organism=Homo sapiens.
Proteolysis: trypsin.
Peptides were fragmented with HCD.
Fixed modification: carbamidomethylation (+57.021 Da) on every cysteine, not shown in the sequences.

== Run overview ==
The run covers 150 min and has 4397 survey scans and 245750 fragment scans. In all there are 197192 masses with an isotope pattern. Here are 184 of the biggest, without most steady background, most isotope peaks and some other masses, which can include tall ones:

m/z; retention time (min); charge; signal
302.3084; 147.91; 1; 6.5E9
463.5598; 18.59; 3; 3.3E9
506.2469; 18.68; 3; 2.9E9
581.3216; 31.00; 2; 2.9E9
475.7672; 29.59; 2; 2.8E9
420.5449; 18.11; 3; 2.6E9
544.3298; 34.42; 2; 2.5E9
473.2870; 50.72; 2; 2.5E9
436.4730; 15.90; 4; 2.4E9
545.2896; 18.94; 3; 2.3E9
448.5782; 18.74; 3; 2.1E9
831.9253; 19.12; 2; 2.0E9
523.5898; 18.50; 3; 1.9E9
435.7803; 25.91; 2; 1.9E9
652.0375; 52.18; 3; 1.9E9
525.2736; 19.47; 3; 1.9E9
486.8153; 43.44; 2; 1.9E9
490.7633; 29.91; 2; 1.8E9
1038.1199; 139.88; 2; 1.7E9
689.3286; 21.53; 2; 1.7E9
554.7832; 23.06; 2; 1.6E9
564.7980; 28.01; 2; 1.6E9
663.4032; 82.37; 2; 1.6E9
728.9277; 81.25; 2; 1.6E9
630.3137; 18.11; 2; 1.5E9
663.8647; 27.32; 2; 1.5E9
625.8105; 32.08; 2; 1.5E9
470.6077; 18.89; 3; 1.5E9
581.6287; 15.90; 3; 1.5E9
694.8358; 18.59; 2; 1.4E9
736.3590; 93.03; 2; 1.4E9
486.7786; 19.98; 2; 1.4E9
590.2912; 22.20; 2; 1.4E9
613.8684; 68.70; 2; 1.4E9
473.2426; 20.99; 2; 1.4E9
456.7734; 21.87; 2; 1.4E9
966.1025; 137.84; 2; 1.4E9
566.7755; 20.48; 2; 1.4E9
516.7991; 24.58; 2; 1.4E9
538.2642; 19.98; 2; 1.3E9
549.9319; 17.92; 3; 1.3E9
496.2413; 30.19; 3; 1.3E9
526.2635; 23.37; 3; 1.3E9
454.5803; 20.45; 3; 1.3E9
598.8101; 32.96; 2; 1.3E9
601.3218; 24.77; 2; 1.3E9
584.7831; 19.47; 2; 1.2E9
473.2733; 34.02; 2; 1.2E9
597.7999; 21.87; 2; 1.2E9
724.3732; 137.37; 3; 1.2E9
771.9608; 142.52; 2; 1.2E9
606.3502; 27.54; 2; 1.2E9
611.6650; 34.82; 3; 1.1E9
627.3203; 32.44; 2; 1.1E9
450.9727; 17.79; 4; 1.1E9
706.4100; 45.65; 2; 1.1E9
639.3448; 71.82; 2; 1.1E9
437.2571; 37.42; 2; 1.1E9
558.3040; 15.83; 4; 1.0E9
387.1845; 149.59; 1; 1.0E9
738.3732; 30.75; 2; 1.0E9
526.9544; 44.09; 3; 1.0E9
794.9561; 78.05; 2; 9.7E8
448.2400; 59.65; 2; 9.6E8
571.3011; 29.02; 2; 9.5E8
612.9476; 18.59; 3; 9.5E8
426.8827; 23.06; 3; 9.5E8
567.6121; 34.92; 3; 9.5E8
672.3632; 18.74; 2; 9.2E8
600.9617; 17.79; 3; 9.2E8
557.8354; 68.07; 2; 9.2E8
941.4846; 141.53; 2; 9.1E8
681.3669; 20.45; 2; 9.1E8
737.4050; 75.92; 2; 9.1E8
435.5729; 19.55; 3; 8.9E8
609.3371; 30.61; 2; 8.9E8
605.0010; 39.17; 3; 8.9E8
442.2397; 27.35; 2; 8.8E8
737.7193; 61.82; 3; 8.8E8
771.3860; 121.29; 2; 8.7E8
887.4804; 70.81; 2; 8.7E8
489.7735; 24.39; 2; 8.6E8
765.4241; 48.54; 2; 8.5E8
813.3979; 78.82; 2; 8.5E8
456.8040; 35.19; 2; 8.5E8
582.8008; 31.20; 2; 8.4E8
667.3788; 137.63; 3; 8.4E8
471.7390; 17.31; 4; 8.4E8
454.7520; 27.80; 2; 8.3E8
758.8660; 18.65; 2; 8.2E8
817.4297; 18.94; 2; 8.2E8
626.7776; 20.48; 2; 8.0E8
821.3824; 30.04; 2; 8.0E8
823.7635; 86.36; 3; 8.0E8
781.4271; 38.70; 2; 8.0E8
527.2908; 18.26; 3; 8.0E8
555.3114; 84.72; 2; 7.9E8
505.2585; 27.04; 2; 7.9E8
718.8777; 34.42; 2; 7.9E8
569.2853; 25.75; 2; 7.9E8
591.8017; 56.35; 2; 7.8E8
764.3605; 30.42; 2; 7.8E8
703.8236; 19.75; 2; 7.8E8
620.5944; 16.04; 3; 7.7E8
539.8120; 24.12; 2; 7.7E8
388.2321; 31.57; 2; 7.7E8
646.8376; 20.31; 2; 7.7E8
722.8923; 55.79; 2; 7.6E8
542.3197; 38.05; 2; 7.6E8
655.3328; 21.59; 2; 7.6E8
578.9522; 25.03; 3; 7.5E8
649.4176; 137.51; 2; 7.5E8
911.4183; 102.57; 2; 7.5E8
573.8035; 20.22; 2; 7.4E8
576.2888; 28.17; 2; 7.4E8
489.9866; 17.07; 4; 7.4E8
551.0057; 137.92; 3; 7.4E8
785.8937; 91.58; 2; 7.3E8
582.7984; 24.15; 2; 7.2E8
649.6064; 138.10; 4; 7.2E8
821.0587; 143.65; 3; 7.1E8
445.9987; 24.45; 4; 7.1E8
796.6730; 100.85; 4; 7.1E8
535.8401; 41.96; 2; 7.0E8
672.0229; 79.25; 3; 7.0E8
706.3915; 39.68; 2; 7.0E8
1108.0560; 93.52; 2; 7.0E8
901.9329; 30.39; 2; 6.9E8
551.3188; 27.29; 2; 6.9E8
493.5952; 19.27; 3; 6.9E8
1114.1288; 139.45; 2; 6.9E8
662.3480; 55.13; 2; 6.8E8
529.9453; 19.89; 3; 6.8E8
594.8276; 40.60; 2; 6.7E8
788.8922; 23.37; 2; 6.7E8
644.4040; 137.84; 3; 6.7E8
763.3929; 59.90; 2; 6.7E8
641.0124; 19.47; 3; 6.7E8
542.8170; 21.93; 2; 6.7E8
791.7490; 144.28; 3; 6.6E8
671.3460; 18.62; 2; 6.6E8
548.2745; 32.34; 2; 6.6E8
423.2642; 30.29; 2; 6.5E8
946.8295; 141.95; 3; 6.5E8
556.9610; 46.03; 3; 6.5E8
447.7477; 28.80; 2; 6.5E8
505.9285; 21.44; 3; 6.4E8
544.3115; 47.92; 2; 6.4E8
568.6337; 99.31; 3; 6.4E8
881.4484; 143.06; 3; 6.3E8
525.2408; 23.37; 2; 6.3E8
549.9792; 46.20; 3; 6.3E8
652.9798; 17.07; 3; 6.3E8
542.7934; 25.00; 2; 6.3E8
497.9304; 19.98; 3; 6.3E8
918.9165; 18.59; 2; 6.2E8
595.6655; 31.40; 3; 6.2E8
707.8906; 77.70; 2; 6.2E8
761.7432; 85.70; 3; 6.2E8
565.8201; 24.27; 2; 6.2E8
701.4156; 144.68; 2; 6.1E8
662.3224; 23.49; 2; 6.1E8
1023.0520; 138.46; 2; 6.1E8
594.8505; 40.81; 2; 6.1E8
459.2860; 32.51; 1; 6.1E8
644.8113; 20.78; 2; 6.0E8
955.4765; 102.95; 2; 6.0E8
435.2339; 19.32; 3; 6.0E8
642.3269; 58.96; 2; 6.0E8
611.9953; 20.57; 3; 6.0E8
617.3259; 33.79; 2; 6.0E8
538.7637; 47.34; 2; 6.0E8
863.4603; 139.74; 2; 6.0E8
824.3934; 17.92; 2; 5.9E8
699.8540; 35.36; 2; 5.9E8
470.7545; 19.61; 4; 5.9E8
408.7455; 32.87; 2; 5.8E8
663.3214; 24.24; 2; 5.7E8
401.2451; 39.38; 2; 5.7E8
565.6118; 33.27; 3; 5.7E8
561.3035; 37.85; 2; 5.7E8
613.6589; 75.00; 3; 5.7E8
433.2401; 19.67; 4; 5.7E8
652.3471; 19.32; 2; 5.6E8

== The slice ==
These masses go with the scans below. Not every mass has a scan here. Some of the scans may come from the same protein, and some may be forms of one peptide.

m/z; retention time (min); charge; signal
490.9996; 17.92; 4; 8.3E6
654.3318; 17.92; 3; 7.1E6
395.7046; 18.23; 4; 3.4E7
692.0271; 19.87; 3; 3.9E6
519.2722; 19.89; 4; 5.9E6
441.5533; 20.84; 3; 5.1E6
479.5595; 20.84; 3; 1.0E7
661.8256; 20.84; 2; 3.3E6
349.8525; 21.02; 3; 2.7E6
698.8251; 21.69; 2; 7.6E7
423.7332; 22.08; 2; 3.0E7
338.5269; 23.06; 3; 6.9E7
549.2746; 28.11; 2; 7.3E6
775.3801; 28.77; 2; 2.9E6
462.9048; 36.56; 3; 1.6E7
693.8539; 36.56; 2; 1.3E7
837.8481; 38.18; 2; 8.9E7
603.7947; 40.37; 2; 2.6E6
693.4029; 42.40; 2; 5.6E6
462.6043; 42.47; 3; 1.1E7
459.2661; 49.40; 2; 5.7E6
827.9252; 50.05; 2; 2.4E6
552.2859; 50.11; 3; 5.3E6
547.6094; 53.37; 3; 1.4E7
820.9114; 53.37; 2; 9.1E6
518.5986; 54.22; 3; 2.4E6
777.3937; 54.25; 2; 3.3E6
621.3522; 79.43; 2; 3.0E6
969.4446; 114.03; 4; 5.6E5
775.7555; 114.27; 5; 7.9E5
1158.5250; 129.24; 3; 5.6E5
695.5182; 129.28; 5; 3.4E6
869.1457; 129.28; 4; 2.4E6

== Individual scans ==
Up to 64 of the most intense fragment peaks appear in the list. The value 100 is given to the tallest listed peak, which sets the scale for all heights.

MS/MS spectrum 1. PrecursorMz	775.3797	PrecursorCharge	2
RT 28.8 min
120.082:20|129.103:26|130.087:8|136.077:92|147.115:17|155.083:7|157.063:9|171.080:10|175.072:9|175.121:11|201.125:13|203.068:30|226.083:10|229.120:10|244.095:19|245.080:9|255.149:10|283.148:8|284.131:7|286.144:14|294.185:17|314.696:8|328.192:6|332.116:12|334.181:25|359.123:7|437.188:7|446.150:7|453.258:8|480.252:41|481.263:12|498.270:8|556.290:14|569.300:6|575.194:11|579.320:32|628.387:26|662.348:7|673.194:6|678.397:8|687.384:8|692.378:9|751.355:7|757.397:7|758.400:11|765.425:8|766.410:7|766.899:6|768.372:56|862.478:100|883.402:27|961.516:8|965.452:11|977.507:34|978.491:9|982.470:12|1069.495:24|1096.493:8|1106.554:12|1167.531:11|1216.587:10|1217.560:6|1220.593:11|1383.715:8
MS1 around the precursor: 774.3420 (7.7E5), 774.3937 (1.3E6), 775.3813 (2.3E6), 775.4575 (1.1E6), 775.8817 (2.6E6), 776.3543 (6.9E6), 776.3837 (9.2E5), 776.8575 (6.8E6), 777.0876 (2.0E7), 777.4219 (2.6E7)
Interpreted peaks: 147.115 y(1), 556.290 y(5), 768.372 y(7), 883.402 y(8), 982.470 y(9), 1069.495 y(10), 334.181 b(3), 129.103 y(1)-H2O, 130.087 y(1)-NH3, 965.452 y(9)-NH3, 120.082 Imm-F, 136.077 Imm-Y
Ranking:
  LGYFSVDPDSHQGK (99%)
Probably mixed in: SDENEDPSVVGEFK (2+), giving 203.068 b(2), 294.185 y(2), 480.252 y(4), 579.320 y(5), 765.425 y(7), 862.478 y(8), 977.507 y(9), 1106.554 y(10), 1220.593 y(11)

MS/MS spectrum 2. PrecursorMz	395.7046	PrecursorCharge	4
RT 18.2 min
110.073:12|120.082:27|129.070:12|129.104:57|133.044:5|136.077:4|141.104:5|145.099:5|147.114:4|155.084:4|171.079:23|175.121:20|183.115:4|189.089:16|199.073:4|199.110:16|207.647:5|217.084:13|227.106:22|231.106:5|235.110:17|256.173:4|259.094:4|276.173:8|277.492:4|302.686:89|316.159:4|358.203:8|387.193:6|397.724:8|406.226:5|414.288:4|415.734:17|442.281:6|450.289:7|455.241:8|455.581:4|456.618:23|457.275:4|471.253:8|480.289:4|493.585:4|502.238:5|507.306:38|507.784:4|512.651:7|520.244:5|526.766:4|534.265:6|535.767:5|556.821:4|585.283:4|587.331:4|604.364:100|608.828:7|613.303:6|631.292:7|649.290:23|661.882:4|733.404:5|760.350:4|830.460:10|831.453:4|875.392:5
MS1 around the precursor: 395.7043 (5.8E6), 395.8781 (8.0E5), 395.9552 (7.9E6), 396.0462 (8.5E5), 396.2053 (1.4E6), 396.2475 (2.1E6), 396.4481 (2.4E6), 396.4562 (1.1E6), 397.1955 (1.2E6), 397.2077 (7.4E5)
Interpreted peaks: 175.121 y(1), 450.289 y(3), 507.306 y(4), 604.364 y(5), 302.686 y(5)++, 733.404 y(6), 830.460 y(7), 415.734 y(7)++, 277.492 y(7)+++, 608.828 y(10)++, 455.241 y(11)+++, 493.585 y(12)+++, 217.084 b(2), 587.331 y(5)-NH3, 358.203 y(6)-H2O++, 471.253 y(8)-H2O++, 535.767 y(9)-H2O++, 199.073 b(2)-H2O, 189.089 a(2), 155.084 PG internal, 199.110 EP-CO internal, 227.106 EP internal, 259.094 EE internal, 276.173 FK internal, 387.193 KEE internal, 520.244 DFKE internal, 534.265 FKEE internal, 120.082 Imm-F
Ranking:
  TDFKEEPEPGFKR (99%)

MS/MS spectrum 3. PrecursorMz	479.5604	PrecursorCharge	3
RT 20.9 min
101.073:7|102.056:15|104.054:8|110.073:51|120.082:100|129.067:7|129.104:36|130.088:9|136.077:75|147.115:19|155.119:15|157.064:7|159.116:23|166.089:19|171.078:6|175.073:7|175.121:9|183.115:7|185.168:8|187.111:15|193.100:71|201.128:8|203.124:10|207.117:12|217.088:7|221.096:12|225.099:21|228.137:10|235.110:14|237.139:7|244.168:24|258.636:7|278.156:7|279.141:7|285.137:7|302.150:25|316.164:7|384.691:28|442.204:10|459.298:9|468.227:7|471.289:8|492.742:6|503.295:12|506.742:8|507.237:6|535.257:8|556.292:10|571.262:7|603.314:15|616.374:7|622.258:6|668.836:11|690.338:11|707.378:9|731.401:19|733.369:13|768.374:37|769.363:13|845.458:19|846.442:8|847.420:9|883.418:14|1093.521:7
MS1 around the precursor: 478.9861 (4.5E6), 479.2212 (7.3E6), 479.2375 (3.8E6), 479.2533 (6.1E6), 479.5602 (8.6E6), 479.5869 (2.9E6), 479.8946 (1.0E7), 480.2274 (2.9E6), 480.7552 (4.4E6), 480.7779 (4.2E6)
Against scan 1, the neutral mass is about 113.09 Da lighter. The peaks in common include that scan's y(1), y(5) and y(7). Moved by the same mass: that scan's b(3) to 221.096 (b(2) here).
Interpreted peaks: 147.115 y(1), 556.292 y(5), 768.374 y(7), 384.691 y(7)++, 442.204 y(8)++, 535.257 y(10)++, 221.096 b(2), 129.104 y(1)-H2O, 130.088 y(1)-NH3, 187.111 y(2)-NH3, 193.100 a(2), 207.117 FS-CO internal, 225.099 SH internal, 235.110 FS internal, 101.073 Imm-Q, 110.073 Imm-H, 120.082 Imm-F, 136.077 Imm-Y
Ranking:
  GYFSVDPDSHQGK (99%)

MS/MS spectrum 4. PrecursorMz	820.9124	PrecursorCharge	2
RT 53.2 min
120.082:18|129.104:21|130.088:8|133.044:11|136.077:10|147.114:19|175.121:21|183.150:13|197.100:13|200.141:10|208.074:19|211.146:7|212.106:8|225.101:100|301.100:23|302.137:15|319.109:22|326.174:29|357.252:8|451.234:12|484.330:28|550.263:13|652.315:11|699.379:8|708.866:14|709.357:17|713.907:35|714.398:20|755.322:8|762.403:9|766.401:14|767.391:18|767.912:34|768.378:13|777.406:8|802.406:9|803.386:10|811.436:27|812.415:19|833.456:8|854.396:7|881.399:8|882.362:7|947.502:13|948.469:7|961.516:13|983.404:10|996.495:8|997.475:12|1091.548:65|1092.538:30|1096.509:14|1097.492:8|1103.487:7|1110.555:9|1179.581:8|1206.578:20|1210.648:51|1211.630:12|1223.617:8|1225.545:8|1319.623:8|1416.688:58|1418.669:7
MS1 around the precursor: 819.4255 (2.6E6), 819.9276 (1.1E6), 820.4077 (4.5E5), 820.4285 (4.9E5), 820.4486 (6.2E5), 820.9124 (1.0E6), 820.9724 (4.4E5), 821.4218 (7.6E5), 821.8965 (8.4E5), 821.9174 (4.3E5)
Interpreted peaks: 175.121 y(1), 451.234 y(3), 881.399 y(7), 1091.548 y(9), 1206.578 y(10), 1319.623 y(11), 1416.688 y(12), 708.866 y(12)++, 777.406 y(13)++, 225.101 b(2), 550.263 b(5), 768.378 y(13)-H2O++, 197.100 a(2), 326.174 PLD internal, 120.082 Imm-F
Ranking:
  SHPLDPIDTVDFER (99%)

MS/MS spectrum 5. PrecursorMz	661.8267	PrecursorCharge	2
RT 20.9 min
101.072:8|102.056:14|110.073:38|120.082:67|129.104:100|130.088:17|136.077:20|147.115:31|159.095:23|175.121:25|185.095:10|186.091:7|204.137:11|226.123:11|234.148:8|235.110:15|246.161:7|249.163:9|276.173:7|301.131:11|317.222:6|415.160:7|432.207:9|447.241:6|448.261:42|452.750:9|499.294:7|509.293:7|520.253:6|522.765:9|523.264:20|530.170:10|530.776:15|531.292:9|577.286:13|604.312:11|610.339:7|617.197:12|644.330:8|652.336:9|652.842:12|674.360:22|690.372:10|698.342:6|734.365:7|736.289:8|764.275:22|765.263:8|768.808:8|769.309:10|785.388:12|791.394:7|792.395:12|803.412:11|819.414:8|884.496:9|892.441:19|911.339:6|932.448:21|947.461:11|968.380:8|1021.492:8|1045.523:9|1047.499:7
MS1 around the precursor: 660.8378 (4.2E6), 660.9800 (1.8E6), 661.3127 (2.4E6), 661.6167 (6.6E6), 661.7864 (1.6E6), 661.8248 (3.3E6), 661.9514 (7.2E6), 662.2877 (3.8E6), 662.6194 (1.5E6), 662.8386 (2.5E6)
Interpreted peaks: 147.115 y(1), 448.261 y(4), 674.360 y(6), 803.412 y(7), 932.448 y(8), 530.776 y(9)++, 604.312 y(10)++, 520.253 b(4), 129.104 y(1)-H2O, 130.088 y(1)-NH3, 276.173 y(2)-H2O, 785.388 y(7)-H2O, 235.110 a(2), 102.056 Imm-E, 120.082 Imm-F
Ranking:
  DFKEEPEPGFK (99%)

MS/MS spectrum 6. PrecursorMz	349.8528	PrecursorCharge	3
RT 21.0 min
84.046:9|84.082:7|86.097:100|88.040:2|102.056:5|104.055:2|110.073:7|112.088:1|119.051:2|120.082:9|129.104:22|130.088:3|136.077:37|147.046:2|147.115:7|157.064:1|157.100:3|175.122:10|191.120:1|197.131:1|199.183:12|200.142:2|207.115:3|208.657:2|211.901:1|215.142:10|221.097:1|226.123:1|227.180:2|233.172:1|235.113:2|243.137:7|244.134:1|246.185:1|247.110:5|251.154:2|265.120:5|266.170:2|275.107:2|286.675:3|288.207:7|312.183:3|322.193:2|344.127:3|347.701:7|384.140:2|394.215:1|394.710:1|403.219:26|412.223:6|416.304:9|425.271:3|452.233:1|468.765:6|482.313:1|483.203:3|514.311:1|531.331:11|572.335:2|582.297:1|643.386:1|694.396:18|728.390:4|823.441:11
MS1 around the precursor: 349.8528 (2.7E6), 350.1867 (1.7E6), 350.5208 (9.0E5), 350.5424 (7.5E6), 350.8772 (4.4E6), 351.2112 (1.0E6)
Interpreted peaks: 147.115 y(1), 246.185 y(2), 482.313 y(4), 728.390 y(6), 129.104 y(1)-H2O, 130.088 y(1)-NH3, 84.082 Imm-K-NH3, 88.040 Imm-D, 104.055 Imm-M, 110.073 Imm-H, 136.077 Imm-Y
Ranking:
  YGVDMHVVK (45%)

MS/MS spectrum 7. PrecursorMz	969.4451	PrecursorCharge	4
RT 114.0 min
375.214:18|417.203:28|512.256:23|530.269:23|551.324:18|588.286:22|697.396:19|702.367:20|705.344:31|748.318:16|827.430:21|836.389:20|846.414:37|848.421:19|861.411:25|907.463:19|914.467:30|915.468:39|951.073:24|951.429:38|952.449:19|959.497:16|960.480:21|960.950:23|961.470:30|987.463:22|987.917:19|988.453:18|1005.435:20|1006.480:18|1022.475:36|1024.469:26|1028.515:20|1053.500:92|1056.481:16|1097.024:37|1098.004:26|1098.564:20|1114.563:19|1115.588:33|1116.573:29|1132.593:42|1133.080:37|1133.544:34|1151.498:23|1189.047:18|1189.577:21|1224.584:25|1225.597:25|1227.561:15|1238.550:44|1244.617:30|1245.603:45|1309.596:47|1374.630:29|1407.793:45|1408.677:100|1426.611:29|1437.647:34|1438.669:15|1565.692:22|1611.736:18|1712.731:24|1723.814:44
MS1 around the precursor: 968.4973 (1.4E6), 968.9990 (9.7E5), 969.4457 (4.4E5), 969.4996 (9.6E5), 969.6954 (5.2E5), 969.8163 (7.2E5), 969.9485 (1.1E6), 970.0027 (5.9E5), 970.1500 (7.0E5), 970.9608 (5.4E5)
Interpreted peaks: 846.414 y(7), 959.497 y(8), 1225.597 y(10), 987.463 y(16)++, 951.073 y(23)+++, 1005.435 y(24)+++, 588.286 b(5), 748.318 b(6), 861.411 b(7), 1024.469 b(8), 951.429 b(15)++, 1565.692 b(25)++, 1408.677 y(12)-NH3, 1098.004 y(18)-NH3++
Ranking:
  TGDKWCIYPTYDYTHCLCDSIEHITHSLCTK (90%)

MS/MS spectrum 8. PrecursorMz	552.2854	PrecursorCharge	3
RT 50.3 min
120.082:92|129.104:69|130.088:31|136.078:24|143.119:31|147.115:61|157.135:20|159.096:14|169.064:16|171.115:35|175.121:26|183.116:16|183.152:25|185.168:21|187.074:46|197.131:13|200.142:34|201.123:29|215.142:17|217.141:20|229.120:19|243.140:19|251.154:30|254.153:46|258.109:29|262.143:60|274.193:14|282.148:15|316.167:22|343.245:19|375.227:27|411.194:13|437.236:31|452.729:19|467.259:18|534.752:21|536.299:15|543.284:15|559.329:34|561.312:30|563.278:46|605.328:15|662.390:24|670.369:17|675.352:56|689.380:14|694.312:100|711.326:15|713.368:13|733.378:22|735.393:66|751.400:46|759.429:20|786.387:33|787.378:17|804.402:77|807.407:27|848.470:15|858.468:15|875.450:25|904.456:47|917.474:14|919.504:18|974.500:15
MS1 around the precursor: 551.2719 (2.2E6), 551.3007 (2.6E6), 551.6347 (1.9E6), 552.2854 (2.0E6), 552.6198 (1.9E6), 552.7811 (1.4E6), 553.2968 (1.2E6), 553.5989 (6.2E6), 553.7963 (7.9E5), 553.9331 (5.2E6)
Interpreted peaks: 175.121 y(1), 274.193 y(2), 694.312 y(5), 904.456 y(7), 452.729 y(7)++, 251.154 b(2), 437.236 b(3), 536.299 b(4), 751.400 b(6), 605.328 b(5)-H2O, 159.096 Imm-W
Ranking:
  IHWVSQPLMCEVR (99%)

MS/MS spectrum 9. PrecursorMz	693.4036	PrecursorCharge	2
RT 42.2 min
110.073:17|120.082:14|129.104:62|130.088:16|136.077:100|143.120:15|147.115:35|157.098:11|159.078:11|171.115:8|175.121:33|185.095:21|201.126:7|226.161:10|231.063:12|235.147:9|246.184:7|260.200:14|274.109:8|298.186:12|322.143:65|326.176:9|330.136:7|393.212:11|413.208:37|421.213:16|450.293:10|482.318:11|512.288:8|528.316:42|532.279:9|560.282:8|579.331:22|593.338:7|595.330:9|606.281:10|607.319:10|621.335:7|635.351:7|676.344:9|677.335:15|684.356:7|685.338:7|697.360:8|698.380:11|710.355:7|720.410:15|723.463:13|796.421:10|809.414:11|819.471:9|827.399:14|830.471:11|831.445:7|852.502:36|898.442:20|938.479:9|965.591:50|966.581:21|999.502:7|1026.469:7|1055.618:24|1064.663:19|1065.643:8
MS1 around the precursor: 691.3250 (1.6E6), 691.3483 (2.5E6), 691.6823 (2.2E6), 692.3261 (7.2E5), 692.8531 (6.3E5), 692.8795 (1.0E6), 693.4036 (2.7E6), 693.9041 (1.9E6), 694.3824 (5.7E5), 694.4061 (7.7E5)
Interpreted peaks: 147.115 y(1), 246.184 y(2), 482.318 y(4), 723.463 y(6), 852.502 y(7), 965.591 y(8), 1064.663 y(9), 159.078 b(2), 322.143 b(3), 421.213 b(4), 129.104 y(1)-H2O, 130.088 y(1)-NH3, 110.073 Imm-H, 136.077 Imm-Y
Ranking:
  TGYVIELQHVVK (99%)

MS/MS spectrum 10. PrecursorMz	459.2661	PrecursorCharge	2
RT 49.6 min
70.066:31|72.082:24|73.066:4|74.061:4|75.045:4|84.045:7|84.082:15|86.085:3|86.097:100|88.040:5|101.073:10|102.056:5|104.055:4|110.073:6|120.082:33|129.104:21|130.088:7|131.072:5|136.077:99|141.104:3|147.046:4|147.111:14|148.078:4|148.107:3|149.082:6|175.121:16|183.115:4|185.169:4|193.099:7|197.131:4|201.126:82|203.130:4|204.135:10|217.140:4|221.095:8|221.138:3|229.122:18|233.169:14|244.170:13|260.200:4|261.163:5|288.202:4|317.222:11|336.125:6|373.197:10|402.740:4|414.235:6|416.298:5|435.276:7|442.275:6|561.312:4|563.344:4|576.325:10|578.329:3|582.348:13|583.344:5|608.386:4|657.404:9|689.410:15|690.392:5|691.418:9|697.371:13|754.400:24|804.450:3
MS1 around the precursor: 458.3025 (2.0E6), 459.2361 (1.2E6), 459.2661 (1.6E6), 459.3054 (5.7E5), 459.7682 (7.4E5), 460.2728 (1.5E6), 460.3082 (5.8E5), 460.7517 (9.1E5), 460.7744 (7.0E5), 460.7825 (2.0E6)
Interpreted peaks: 204.135 y(2), 317.222 y(3), 576.325 y(5), 689.410 y(6), 229.122 b(2), 129.104 y(1)-H2O, 130.088 y(1)-NH3, 697.371 b(6)-NH3, 88.040 a(1), 201.126 a(2), 373.197 LMQ internal, 84.045 Imm-Q-NH3, 84.082 Imm-K-NH3, 86.097 Imm-L/I, 101.073 Imm-Q, 104.055 Imm-M
Ranking:
  DILMQIGK (98%)

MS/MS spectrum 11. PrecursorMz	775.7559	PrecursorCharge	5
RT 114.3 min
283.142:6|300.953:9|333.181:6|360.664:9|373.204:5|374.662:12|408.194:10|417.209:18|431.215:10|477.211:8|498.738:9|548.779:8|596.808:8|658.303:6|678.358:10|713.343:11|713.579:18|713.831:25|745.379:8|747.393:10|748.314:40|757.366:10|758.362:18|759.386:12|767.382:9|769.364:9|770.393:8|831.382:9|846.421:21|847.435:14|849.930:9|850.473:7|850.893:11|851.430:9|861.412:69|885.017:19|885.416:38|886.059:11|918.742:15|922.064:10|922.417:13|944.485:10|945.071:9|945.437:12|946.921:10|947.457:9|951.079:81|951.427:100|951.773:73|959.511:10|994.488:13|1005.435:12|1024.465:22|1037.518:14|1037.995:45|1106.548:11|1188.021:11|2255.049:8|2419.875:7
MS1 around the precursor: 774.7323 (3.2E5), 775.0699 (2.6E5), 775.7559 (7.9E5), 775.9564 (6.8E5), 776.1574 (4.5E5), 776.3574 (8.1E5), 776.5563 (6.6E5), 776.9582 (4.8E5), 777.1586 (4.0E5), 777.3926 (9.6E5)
Same neutral mass as scan 7, in a different charge state and at about the same time. Recurring here: that scan's b(6), b(7), b(8), b(15)++, y(7), y(8), y(23)+++ and y(24)+++.
Interpreted peaks: 408.194 y(3), 745.379 y(6), 846.421 y(7), 959.511 y(8), 548.779 y(9)++, 850.893 y(14)++, 1188.021 y(19)++, 918.742 y(22)+++, 951.079 y(23)+++, 1005.435 y(24)+++, 748.314 b(6), 374.662 b(6)++, 861.412 b(7), 1024.465 b(8), 951.427 b(15)++
Ranking:
  TGDKWCIYPTYDYTHCLCDSIEHITHSLCTK (90%)

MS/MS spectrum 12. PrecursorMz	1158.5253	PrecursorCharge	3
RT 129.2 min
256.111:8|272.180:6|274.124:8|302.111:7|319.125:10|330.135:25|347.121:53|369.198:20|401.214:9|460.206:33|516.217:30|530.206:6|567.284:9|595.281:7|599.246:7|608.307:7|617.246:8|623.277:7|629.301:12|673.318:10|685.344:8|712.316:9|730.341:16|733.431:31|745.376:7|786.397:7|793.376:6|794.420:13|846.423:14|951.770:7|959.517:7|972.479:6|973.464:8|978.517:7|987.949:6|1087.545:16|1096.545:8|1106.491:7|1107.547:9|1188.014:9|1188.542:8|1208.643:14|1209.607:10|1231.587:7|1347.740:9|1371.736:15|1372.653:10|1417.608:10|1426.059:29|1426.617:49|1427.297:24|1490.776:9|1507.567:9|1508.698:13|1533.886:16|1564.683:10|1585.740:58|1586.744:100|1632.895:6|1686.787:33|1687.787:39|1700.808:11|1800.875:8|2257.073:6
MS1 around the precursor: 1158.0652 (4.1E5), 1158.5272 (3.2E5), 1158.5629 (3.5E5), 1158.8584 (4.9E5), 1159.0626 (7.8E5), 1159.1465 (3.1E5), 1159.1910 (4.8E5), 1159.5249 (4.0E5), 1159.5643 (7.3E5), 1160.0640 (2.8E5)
Compared with scan 11, this peptide measures about 401.19 Da lighter. Recurring here: scan 11's y(6), y(7), y(8) and y(19)++. Moved by the same mass: scan 11's b(6) to 347.121 (b(2) here), b(8) to 623.277 (b(4) here).
Interpreted peaks: 608.307 y(5), 745.376 y(6), 846.423 y(7), 959.517 y(8), 1096.545 y(9), 1700.808 y(14), 1106.491 y(18)++, 1188.014 y(19)++, 347.121 b(2), 460.206 b(3), 623.277 b(4), 1417.608 y(23)-NH3++, 319.125 a(2)
Ranking:
  WCIYPTYDYTHCLCDSIEHITHSLCTK (90%)

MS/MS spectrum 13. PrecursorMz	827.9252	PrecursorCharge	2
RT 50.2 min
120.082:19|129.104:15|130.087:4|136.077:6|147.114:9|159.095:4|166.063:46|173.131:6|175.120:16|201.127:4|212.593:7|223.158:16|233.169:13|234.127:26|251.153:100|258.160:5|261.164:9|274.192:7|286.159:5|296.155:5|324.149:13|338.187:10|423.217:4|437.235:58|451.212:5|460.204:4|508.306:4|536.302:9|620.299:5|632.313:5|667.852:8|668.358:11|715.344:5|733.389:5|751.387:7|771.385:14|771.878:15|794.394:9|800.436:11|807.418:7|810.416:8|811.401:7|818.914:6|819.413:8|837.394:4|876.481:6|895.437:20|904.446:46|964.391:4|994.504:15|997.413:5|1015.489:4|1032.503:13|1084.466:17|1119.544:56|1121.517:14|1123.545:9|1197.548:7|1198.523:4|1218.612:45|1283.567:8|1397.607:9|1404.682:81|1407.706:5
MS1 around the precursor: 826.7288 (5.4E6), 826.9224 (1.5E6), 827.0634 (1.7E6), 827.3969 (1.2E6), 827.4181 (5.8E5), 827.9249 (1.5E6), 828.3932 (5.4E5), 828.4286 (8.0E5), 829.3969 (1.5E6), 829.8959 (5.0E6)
Same neutral mass as scan 8, at another charge and at about the same time. Shared peaks include that scan's b(2), b(3), b(4), b(6), y(1), y(2) and y(7).
Interpreted peaks: 175.120 y(1), 274.192 y(2), 904.446 y(7), 1032.503 y(8), 1119.544 y(9), 1218.612 y(10), 1404.682 y(11), 771.385 y(12)++, 251.153 b(2), 437.235 b(3), 536.302 b(4), 751.387 b(6), 1015.489 y(8)-NH3, 733.389 b(6)-H2O, 223.158 a(2), 508.306 a(4), 818.914 parent-H2O++, 819.413 parent-NH3++, 258.160 WV-CO internal, 286.159 WV internal, 296.155 HW-CO internal, 324.149 HW internal, 423.217 HWV internal, 159.095 Imm-W
Ranking:
  IHWVSQPLMCEVR (99%)

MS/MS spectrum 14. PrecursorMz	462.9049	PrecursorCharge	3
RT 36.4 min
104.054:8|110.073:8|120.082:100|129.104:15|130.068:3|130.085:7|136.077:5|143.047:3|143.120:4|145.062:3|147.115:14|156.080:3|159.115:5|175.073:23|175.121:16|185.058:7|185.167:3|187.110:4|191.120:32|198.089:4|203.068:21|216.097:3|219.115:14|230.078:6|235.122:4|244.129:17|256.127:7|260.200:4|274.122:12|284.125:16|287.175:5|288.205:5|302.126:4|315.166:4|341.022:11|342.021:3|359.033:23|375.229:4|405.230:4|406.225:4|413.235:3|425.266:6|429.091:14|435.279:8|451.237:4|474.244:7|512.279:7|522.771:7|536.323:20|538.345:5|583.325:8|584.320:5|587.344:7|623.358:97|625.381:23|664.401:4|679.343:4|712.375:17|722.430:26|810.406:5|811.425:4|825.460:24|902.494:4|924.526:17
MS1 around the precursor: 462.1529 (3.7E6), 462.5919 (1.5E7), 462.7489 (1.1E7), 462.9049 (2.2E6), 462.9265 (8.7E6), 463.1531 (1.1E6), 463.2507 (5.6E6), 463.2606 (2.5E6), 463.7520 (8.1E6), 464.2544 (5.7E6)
Interpreted peaks: 147.115 y(1), 260.200 y(2), 810.406 y(6), 474.244 y(7)++, 522.771 y(8)++, 230.078 b(2), 129.104 y(1)-H2O, 130.085 y(1)-NH3, 315.166 a(3), 110.073 Imm-H, 136.077 Imm-Y
Ranking:
  DNLPHYNSWIK (90%)

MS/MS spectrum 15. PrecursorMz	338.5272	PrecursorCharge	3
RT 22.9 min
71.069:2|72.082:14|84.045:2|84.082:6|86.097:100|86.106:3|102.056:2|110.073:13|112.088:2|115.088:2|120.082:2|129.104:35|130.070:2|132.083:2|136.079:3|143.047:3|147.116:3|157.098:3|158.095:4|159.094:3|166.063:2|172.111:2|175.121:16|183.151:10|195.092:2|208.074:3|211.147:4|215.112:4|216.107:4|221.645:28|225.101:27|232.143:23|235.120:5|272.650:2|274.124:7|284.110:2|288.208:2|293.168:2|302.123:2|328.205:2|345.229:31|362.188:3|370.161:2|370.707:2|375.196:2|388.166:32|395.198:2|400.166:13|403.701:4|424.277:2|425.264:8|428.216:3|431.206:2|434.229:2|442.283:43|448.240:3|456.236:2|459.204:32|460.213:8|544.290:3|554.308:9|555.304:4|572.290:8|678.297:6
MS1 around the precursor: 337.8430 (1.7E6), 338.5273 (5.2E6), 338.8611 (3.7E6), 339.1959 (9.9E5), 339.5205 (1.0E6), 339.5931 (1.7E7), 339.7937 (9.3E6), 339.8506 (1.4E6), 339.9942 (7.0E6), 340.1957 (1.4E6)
Interpreted peaks: 175.121 y(1), 232.143 y(2), 345.229 y(3), 442.283 y(4), 221.645 y(4)++, 225.101 b(2), 388.166 b(3), 459.204 b(4), 572.290 b(5), 158.095 y(1)-NH3, 328.205 y(3)-NH3, 431.206 a(4), 183.151 LP-CO internal, 211.147 LP internal, 86.097 Imm-L/I, 110.073 Imm-H, 112.088 Imm-R-NH3, 136.079 Imm-Y
Ranking:
  SHYALPLGR (99%)

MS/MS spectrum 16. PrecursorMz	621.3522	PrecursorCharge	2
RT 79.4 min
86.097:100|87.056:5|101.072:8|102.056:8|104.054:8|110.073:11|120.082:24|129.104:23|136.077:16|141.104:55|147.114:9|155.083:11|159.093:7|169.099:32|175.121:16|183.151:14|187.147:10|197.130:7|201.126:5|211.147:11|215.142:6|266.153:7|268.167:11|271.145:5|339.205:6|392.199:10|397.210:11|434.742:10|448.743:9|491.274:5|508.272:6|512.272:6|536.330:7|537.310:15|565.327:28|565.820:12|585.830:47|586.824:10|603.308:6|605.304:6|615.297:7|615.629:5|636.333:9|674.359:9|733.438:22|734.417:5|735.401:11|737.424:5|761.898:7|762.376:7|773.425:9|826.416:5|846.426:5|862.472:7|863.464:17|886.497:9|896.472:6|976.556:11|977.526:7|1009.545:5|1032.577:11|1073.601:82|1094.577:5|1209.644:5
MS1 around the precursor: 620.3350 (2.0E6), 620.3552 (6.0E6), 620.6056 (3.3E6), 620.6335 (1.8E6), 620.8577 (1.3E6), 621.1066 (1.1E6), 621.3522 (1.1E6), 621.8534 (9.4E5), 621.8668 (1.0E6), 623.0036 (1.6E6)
Interpreted peaks: 175.121 y(1), 508.272 y(3), 636.333 y(4), 735.401 y(5), 863.464 y(6), 976.556 y(7), 1073.601 y(8), 537.310 y(8)++, 585.830 y(9)++, 169.099 b(2), 266.153 b(3), 141.104 a(2), 183.151 PL-CO internal, 211.147 PL internal, 339.205 PLQ internal, 86.097 Imm-L/I, 101.072 Imm-Q, 120.082 Imm-F, 159.093 Imm-W
Ranking:
  APPLQVQWFR (99%)

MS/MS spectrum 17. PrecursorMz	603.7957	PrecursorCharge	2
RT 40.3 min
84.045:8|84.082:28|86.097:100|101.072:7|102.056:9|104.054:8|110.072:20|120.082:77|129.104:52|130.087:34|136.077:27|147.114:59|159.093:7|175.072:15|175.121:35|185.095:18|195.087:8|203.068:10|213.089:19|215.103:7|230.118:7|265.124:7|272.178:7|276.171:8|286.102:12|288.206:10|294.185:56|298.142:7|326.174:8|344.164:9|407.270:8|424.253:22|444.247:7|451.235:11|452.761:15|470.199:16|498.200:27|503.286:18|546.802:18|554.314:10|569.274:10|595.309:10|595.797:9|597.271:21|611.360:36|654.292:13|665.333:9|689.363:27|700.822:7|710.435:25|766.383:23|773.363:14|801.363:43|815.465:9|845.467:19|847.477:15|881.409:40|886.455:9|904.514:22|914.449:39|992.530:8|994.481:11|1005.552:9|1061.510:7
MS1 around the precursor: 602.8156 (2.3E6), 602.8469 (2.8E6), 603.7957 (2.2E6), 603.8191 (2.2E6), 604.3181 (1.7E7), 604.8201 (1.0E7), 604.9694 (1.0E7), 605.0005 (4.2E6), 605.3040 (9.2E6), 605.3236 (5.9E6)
Relative to scan 4, the neutral mass is about 434.23 Da lighter. The peaks in common include that scan's y(1), y(3) and y(7).
Interpreted peaks: 175.121 y(1), 451.235 y(3), 665.333 y(5), 766.383 y(6), 881.409 y(7), 213.089 b(2), 326.174 b(3), 185.095 a(2), 84.045 Imm-E-H2O, 86.097 Imm-L/I, 102.056 Imm-E, 120.082 Imm-F
Ranking:
  DPIDTVDFER (85%)

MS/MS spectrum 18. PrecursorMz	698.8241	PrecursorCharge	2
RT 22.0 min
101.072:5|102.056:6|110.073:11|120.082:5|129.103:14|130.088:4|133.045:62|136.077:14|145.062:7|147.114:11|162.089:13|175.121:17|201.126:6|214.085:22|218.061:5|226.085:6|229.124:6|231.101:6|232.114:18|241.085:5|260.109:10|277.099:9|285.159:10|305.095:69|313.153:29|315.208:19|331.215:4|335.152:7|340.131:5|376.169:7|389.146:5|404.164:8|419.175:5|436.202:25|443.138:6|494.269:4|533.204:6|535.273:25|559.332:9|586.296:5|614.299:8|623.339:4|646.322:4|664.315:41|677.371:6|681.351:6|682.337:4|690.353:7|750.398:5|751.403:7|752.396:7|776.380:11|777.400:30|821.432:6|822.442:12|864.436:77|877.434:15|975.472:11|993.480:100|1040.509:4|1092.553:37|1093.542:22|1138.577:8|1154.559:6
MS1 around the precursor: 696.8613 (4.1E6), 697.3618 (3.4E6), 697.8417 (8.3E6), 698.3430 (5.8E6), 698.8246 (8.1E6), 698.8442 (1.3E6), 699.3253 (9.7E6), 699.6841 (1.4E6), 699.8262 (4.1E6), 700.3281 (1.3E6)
Interpreted peaks: 175.121 y(1), 335.152 y(2), 436.202 y(3), 535.273 y(4), 664.315 y(5), 777.400 y(6), 864.436 y(7), 993.480 y(8), 1092.553 y(9), 145.062 b(2), 305.095 b(3), 404.164 b(4), 533.204 b(5), 419.175 y(3)-NH3, 975.472 y(8)-H2O, 277.099 a(3), 376.169 a(4), 201.126 SL internal, 218.061 GC internal, 232.114 CV-CO internal, 260.109 CV internal, 102.056 Imm-E, 133.045 Imm-C(cam)
Ranking:
  SGCVESLEVTCR (99%)

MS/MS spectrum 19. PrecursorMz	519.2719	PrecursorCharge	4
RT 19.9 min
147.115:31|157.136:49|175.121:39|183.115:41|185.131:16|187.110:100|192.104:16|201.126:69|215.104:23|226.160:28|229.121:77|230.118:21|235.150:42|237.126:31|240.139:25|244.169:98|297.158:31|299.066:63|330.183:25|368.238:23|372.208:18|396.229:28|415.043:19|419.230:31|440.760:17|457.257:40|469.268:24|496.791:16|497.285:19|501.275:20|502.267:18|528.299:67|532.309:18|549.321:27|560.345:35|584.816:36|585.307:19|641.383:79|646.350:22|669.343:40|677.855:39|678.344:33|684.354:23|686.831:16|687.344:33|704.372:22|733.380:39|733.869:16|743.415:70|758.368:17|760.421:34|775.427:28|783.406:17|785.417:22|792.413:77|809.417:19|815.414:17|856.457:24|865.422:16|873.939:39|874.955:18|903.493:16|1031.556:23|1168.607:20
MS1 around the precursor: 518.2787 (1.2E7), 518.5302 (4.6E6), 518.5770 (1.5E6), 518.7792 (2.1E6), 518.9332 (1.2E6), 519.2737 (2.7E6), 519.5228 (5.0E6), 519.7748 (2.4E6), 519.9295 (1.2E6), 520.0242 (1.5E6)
Interpreted peaks: 147.115 y(1), 244.169 y(2), 560.345 y(5), 775.427 y(7), 903.493 y(8), 1031.556 y(9), 1168.607 y(10), 584.816 y(10)++, 677.855 y(11)++, 792.413 y(13)++, 873.939 y(14)++, 229.121 b(2), 669.343 y(11)-NH3++, 733.380 y(12)-NH3++, 783.406 y(13)-H2O++, 865.422 y(14)-NH3++, 201.126 a(2)
Ranking:
  LDVYTQWHQQSQSTKPK (99%)

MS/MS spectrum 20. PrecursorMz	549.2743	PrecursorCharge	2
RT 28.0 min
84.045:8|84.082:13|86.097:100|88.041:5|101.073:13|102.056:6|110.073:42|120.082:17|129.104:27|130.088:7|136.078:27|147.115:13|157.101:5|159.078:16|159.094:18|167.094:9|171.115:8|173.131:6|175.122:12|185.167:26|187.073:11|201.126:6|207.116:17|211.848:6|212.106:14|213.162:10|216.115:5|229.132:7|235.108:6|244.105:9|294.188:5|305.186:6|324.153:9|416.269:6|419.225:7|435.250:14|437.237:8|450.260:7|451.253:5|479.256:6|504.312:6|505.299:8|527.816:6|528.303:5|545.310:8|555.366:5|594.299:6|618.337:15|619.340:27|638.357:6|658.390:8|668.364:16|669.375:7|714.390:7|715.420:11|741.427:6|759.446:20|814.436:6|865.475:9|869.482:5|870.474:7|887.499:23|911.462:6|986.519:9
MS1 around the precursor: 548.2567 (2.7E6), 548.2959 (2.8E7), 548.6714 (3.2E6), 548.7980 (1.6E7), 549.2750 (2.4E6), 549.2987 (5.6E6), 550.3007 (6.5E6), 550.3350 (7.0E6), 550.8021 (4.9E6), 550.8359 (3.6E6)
Interpreted peaks: 147.115 y(1), 305.186 y(3), 505.299 y(5), 668.364 y(6), 911.462 y(8), 187.073 b(2), 129.104 y(1)-H2O, 130.088 y(1)-NH3, 201.126 y(2)-NH3, 88.041 a(1), 159.078 a(2), 84.082 Imm-K-NH3, 136.078 Imm-Y, 159.094 Imm-W
Ranking:
  DAGWYTVSAK (80%)

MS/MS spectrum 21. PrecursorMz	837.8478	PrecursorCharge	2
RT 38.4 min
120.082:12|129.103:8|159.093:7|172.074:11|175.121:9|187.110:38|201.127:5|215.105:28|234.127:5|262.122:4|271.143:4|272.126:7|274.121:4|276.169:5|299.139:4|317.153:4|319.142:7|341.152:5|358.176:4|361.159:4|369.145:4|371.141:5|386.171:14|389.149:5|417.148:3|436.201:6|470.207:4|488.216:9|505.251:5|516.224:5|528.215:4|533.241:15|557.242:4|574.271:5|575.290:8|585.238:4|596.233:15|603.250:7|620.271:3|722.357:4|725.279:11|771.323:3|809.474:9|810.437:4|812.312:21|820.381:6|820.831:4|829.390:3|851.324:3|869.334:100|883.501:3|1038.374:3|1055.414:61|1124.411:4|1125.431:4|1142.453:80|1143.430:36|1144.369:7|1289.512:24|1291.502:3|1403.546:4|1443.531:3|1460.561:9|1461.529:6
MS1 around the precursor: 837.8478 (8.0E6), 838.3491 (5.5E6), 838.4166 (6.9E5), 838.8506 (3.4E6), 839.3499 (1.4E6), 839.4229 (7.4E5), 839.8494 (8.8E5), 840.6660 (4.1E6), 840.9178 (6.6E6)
Interpreted peaks: 175.121 y(1), 276.169 y(2), 436.201 y(3), 596.233 y(4), 725.279 y(5), 812.312 y(6), 869.334 y(7), 1055.414 y(8), 528.215 y(8)++, 1142.453 y(9), 1289.512 y(10), 1403.546 y(11), 215.105 b(2), 272.126 b(3), 386.171 b(4), 533.241 b(5), 620.271 b(6), 851.324 y(7)-H2O, 1038.374 y(8)-NH3, 1125.431 y(9)-NH3, 771.323 y(13)-H2O++, 369.145 b(4)-NH3, 603.250 b(6)-NH3, 187.110 a(2), 358.176 a(4), 172.074 GN internal, 234.127 NF-CO internal, 262.122 NF internal, 271.143 VGN internal, 274.121 SW internal, 319.142 GNF internal, 120.082 Imm-F, 159.093 Imm-W
Ranking:
  DVGNFSWGSECCTR (99%)

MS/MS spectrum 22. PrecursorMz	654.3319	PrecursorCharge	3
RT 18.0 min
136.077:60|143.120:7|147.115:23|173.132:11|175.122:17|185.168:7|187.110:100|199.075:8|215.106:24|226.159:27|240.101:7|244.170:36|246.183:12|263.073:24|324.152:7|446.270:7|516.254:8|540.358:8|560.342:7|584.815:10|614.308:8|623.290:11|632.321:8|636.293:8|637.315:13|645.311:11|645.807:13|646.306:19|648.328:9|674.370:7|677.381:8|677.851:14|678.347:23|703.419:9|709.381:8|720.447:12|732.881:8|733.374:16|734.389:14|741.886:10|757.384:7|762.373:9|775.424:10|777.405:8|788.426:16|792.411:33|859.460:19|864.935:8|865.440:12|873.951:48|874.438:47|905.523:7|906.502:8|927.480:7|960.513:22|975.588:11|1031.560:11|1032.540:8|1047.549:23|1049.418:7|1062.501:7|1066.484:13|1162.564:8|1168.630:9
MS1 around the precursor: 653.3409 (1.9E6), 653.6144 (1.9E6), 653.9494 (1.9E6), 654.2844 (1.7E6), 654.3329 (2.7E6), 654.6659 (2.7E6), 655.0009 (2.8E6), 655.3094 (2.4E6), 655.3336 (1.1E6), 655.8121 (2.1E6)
Compared with scan 19, this peptide measures about 113.08 Da lighter. Shared peaks include scan 19's y(2), y(5), y(9), y(10), y(10)++, y(11)++, y(13)++ and y(14)++.
Interpreted peaks: 147.115 y(1), 244.170 y(2), 560.342 y(5), 1031.560 y(9), 1168.630 y(10), 584.815 y(10)++, 677.851 y(11)++, 741.886 y(12)++, 792.411 y(13)++, 873.951 y(14)++, 215.106 b(2), 226.159 y(2)-H2O, 732.881 y(12)-H2O++, 733.374 y(12)-NH3++, 864.935 y(14)-H2O++, 865.440 y(14)-NH3++, 187.110 a(2), 648.328 parent-H2O+++, 136.077 Imm-Y
Ranking:
  DVYTQWHQQSQSTKPK (99%)

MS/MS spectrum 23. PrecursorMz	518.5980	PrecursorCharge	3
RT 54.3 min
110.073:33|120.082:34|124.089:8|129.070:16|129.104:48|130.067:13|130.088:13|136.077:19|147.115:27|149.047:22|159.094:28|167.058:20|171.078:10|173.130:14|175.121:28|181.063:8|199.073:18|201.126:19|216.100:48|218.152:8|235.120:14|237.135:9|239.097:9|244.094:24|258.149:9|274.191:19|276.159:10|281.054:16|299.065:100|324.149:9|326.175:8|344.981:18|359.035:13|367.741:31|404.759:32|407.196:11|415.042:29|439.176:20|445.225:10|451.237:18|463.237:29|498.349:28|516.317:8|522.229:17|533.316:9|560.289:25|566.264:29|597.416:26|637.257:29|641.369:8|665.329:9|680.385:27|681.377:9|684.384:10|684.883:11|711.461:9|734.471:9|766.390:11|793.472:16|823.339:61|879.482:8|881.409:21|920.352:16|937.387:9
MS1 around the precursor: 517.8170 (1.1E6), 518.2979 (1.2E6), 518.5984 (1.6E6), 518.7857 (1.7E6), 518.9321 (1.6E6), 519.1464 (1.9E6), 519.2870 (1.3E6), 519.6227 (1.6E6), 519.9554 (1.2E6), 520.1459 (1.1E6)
Relative to scan 4, the neutral mass is about 87.04 Da lighter. Recurring here: scan 4's y(1), y(3) and y(7). Moved by the same mass: that scan's b(5) to 463.237 (b(4) here).
Interpreted peaks: 175.121 y(1), 451.237 y(3), 566.264 y(4), 665.329 y(5), 766.390 y(6), 881.409 y(7), 235.120 b(2), 463.237 b(4), 560.289 b(5), 445.225 b(8)++, 110.073 Imm-H, 120.082 Imm-F
Ranking:
  HPLDPIDTVDFER (99%)

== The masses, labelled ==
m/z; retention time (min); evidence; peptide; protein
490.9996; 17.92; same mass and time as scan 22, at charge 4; DVYTQWHQQSQSTKPK; PALLD
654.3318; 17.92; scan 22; DVYTQWHQQSQSTKPK; PALLD
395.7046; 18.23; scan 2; TDFKEEPEPGFKR; QARS1
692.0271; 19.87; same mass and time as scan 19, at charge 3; LDVYTQWHQQSQSTKPK; PALLD
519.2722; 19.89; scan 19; LDVYTQWHQQSQSTKPK; PALLD
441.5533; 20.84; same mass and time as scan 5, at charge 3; DFKEEPEPGFK; QARS1
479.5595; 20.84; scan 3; GYFSVDPDSHQGK; QARS1
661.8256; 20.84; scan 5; DFKEEPEPGFK; QARS1
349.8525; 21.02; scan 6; YGVDMHVVK (only a guess); EPB41L5, if the peptide is right
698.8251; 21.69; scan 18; SGCVESLEVTCR; QARS1
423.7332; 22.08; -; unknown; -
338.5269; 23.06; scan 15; SHYALPLGR; RPS8
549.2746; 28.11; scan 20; DAGWYTVSAK (uncertain); PALLD, if the peptide is right
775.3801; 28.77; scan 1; LGYFSVDPDSHQGK; QARS1
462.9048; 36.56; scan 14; DNLPHYNSWIK; DEGS1
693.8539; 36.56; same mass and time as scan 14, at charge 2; DNLPHYNSWIK; DEGS1
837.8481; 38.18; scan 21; DVGNFSWGSECCTR; RPS8
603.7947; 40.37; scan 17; DPIDTVDFER; QARS1
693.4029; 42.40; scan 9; TGYVIELQHVVK; QARS1
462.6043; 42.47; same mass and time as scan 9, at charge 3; TGYVIELQHVVK; QARS1
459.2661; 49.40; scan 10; DILMQIGK; TFB2M
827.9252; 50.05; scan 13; IHWVSQPLMCEVR; QARS1
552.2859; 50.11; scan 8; IHWVSQPLMCEVR; QARS1
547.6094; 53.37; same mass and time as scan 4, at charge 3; SHPLDPIDTVDFER; QARS1
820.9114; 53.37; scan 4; SHPLDPIDTVDFER; QARS1
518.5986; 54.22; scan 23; HPLDPIDTVDFER; QARS1
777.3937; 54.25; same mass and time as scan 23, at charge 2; HPLDPIDTVDFER; QARS1
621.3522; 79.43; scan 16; APPLQVQWFR; PALLD
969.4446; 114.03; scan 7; TGDKWCIYPTYDYTHCLCDSIEHITHSLCTK; QARS1
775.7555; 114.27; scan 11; TGDKWCIYPTYDYTHCLCDSIEHITHSLCTK; QARS1
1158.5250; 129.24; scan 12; WCIYPTYDYTHCLCDSIEHITHSLCTK; QARS1
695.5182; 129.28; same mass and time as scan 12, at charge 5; WCIYPTYDYTHCLCDSIEHITHSLCTK; QARS1
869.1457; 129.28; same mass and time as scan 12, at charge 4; WCIYPTYDYTHCLCDSIEHITHSLCTK; QARS1

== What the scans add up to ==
- Scans 1, 2, 3, 4, 5, 7, 8, 9, 11, 12, 13, 17, 18 and 23: 12 peptides of Glutamine--tRNA ligase (QARS1, P47897). These scans cover residues 96-109, 428-458, 617-629, 641-652, 655-666, 678-690 and 746-759 of its 775 residues.
- Scans 15 and 21: 2 peptides of Small ribosomal subunit protein eS8 (RPS8, P62241). These scans cover residues 61-74 and 115-123 of its 208 residues.
- Scans 16, 19 and 22: 3 peptides of Palladin (PALLD, Q8WX93). These scans cover residues 467-476 and 1323-1339 of its 1383 residues. Scan 20 may belong here too.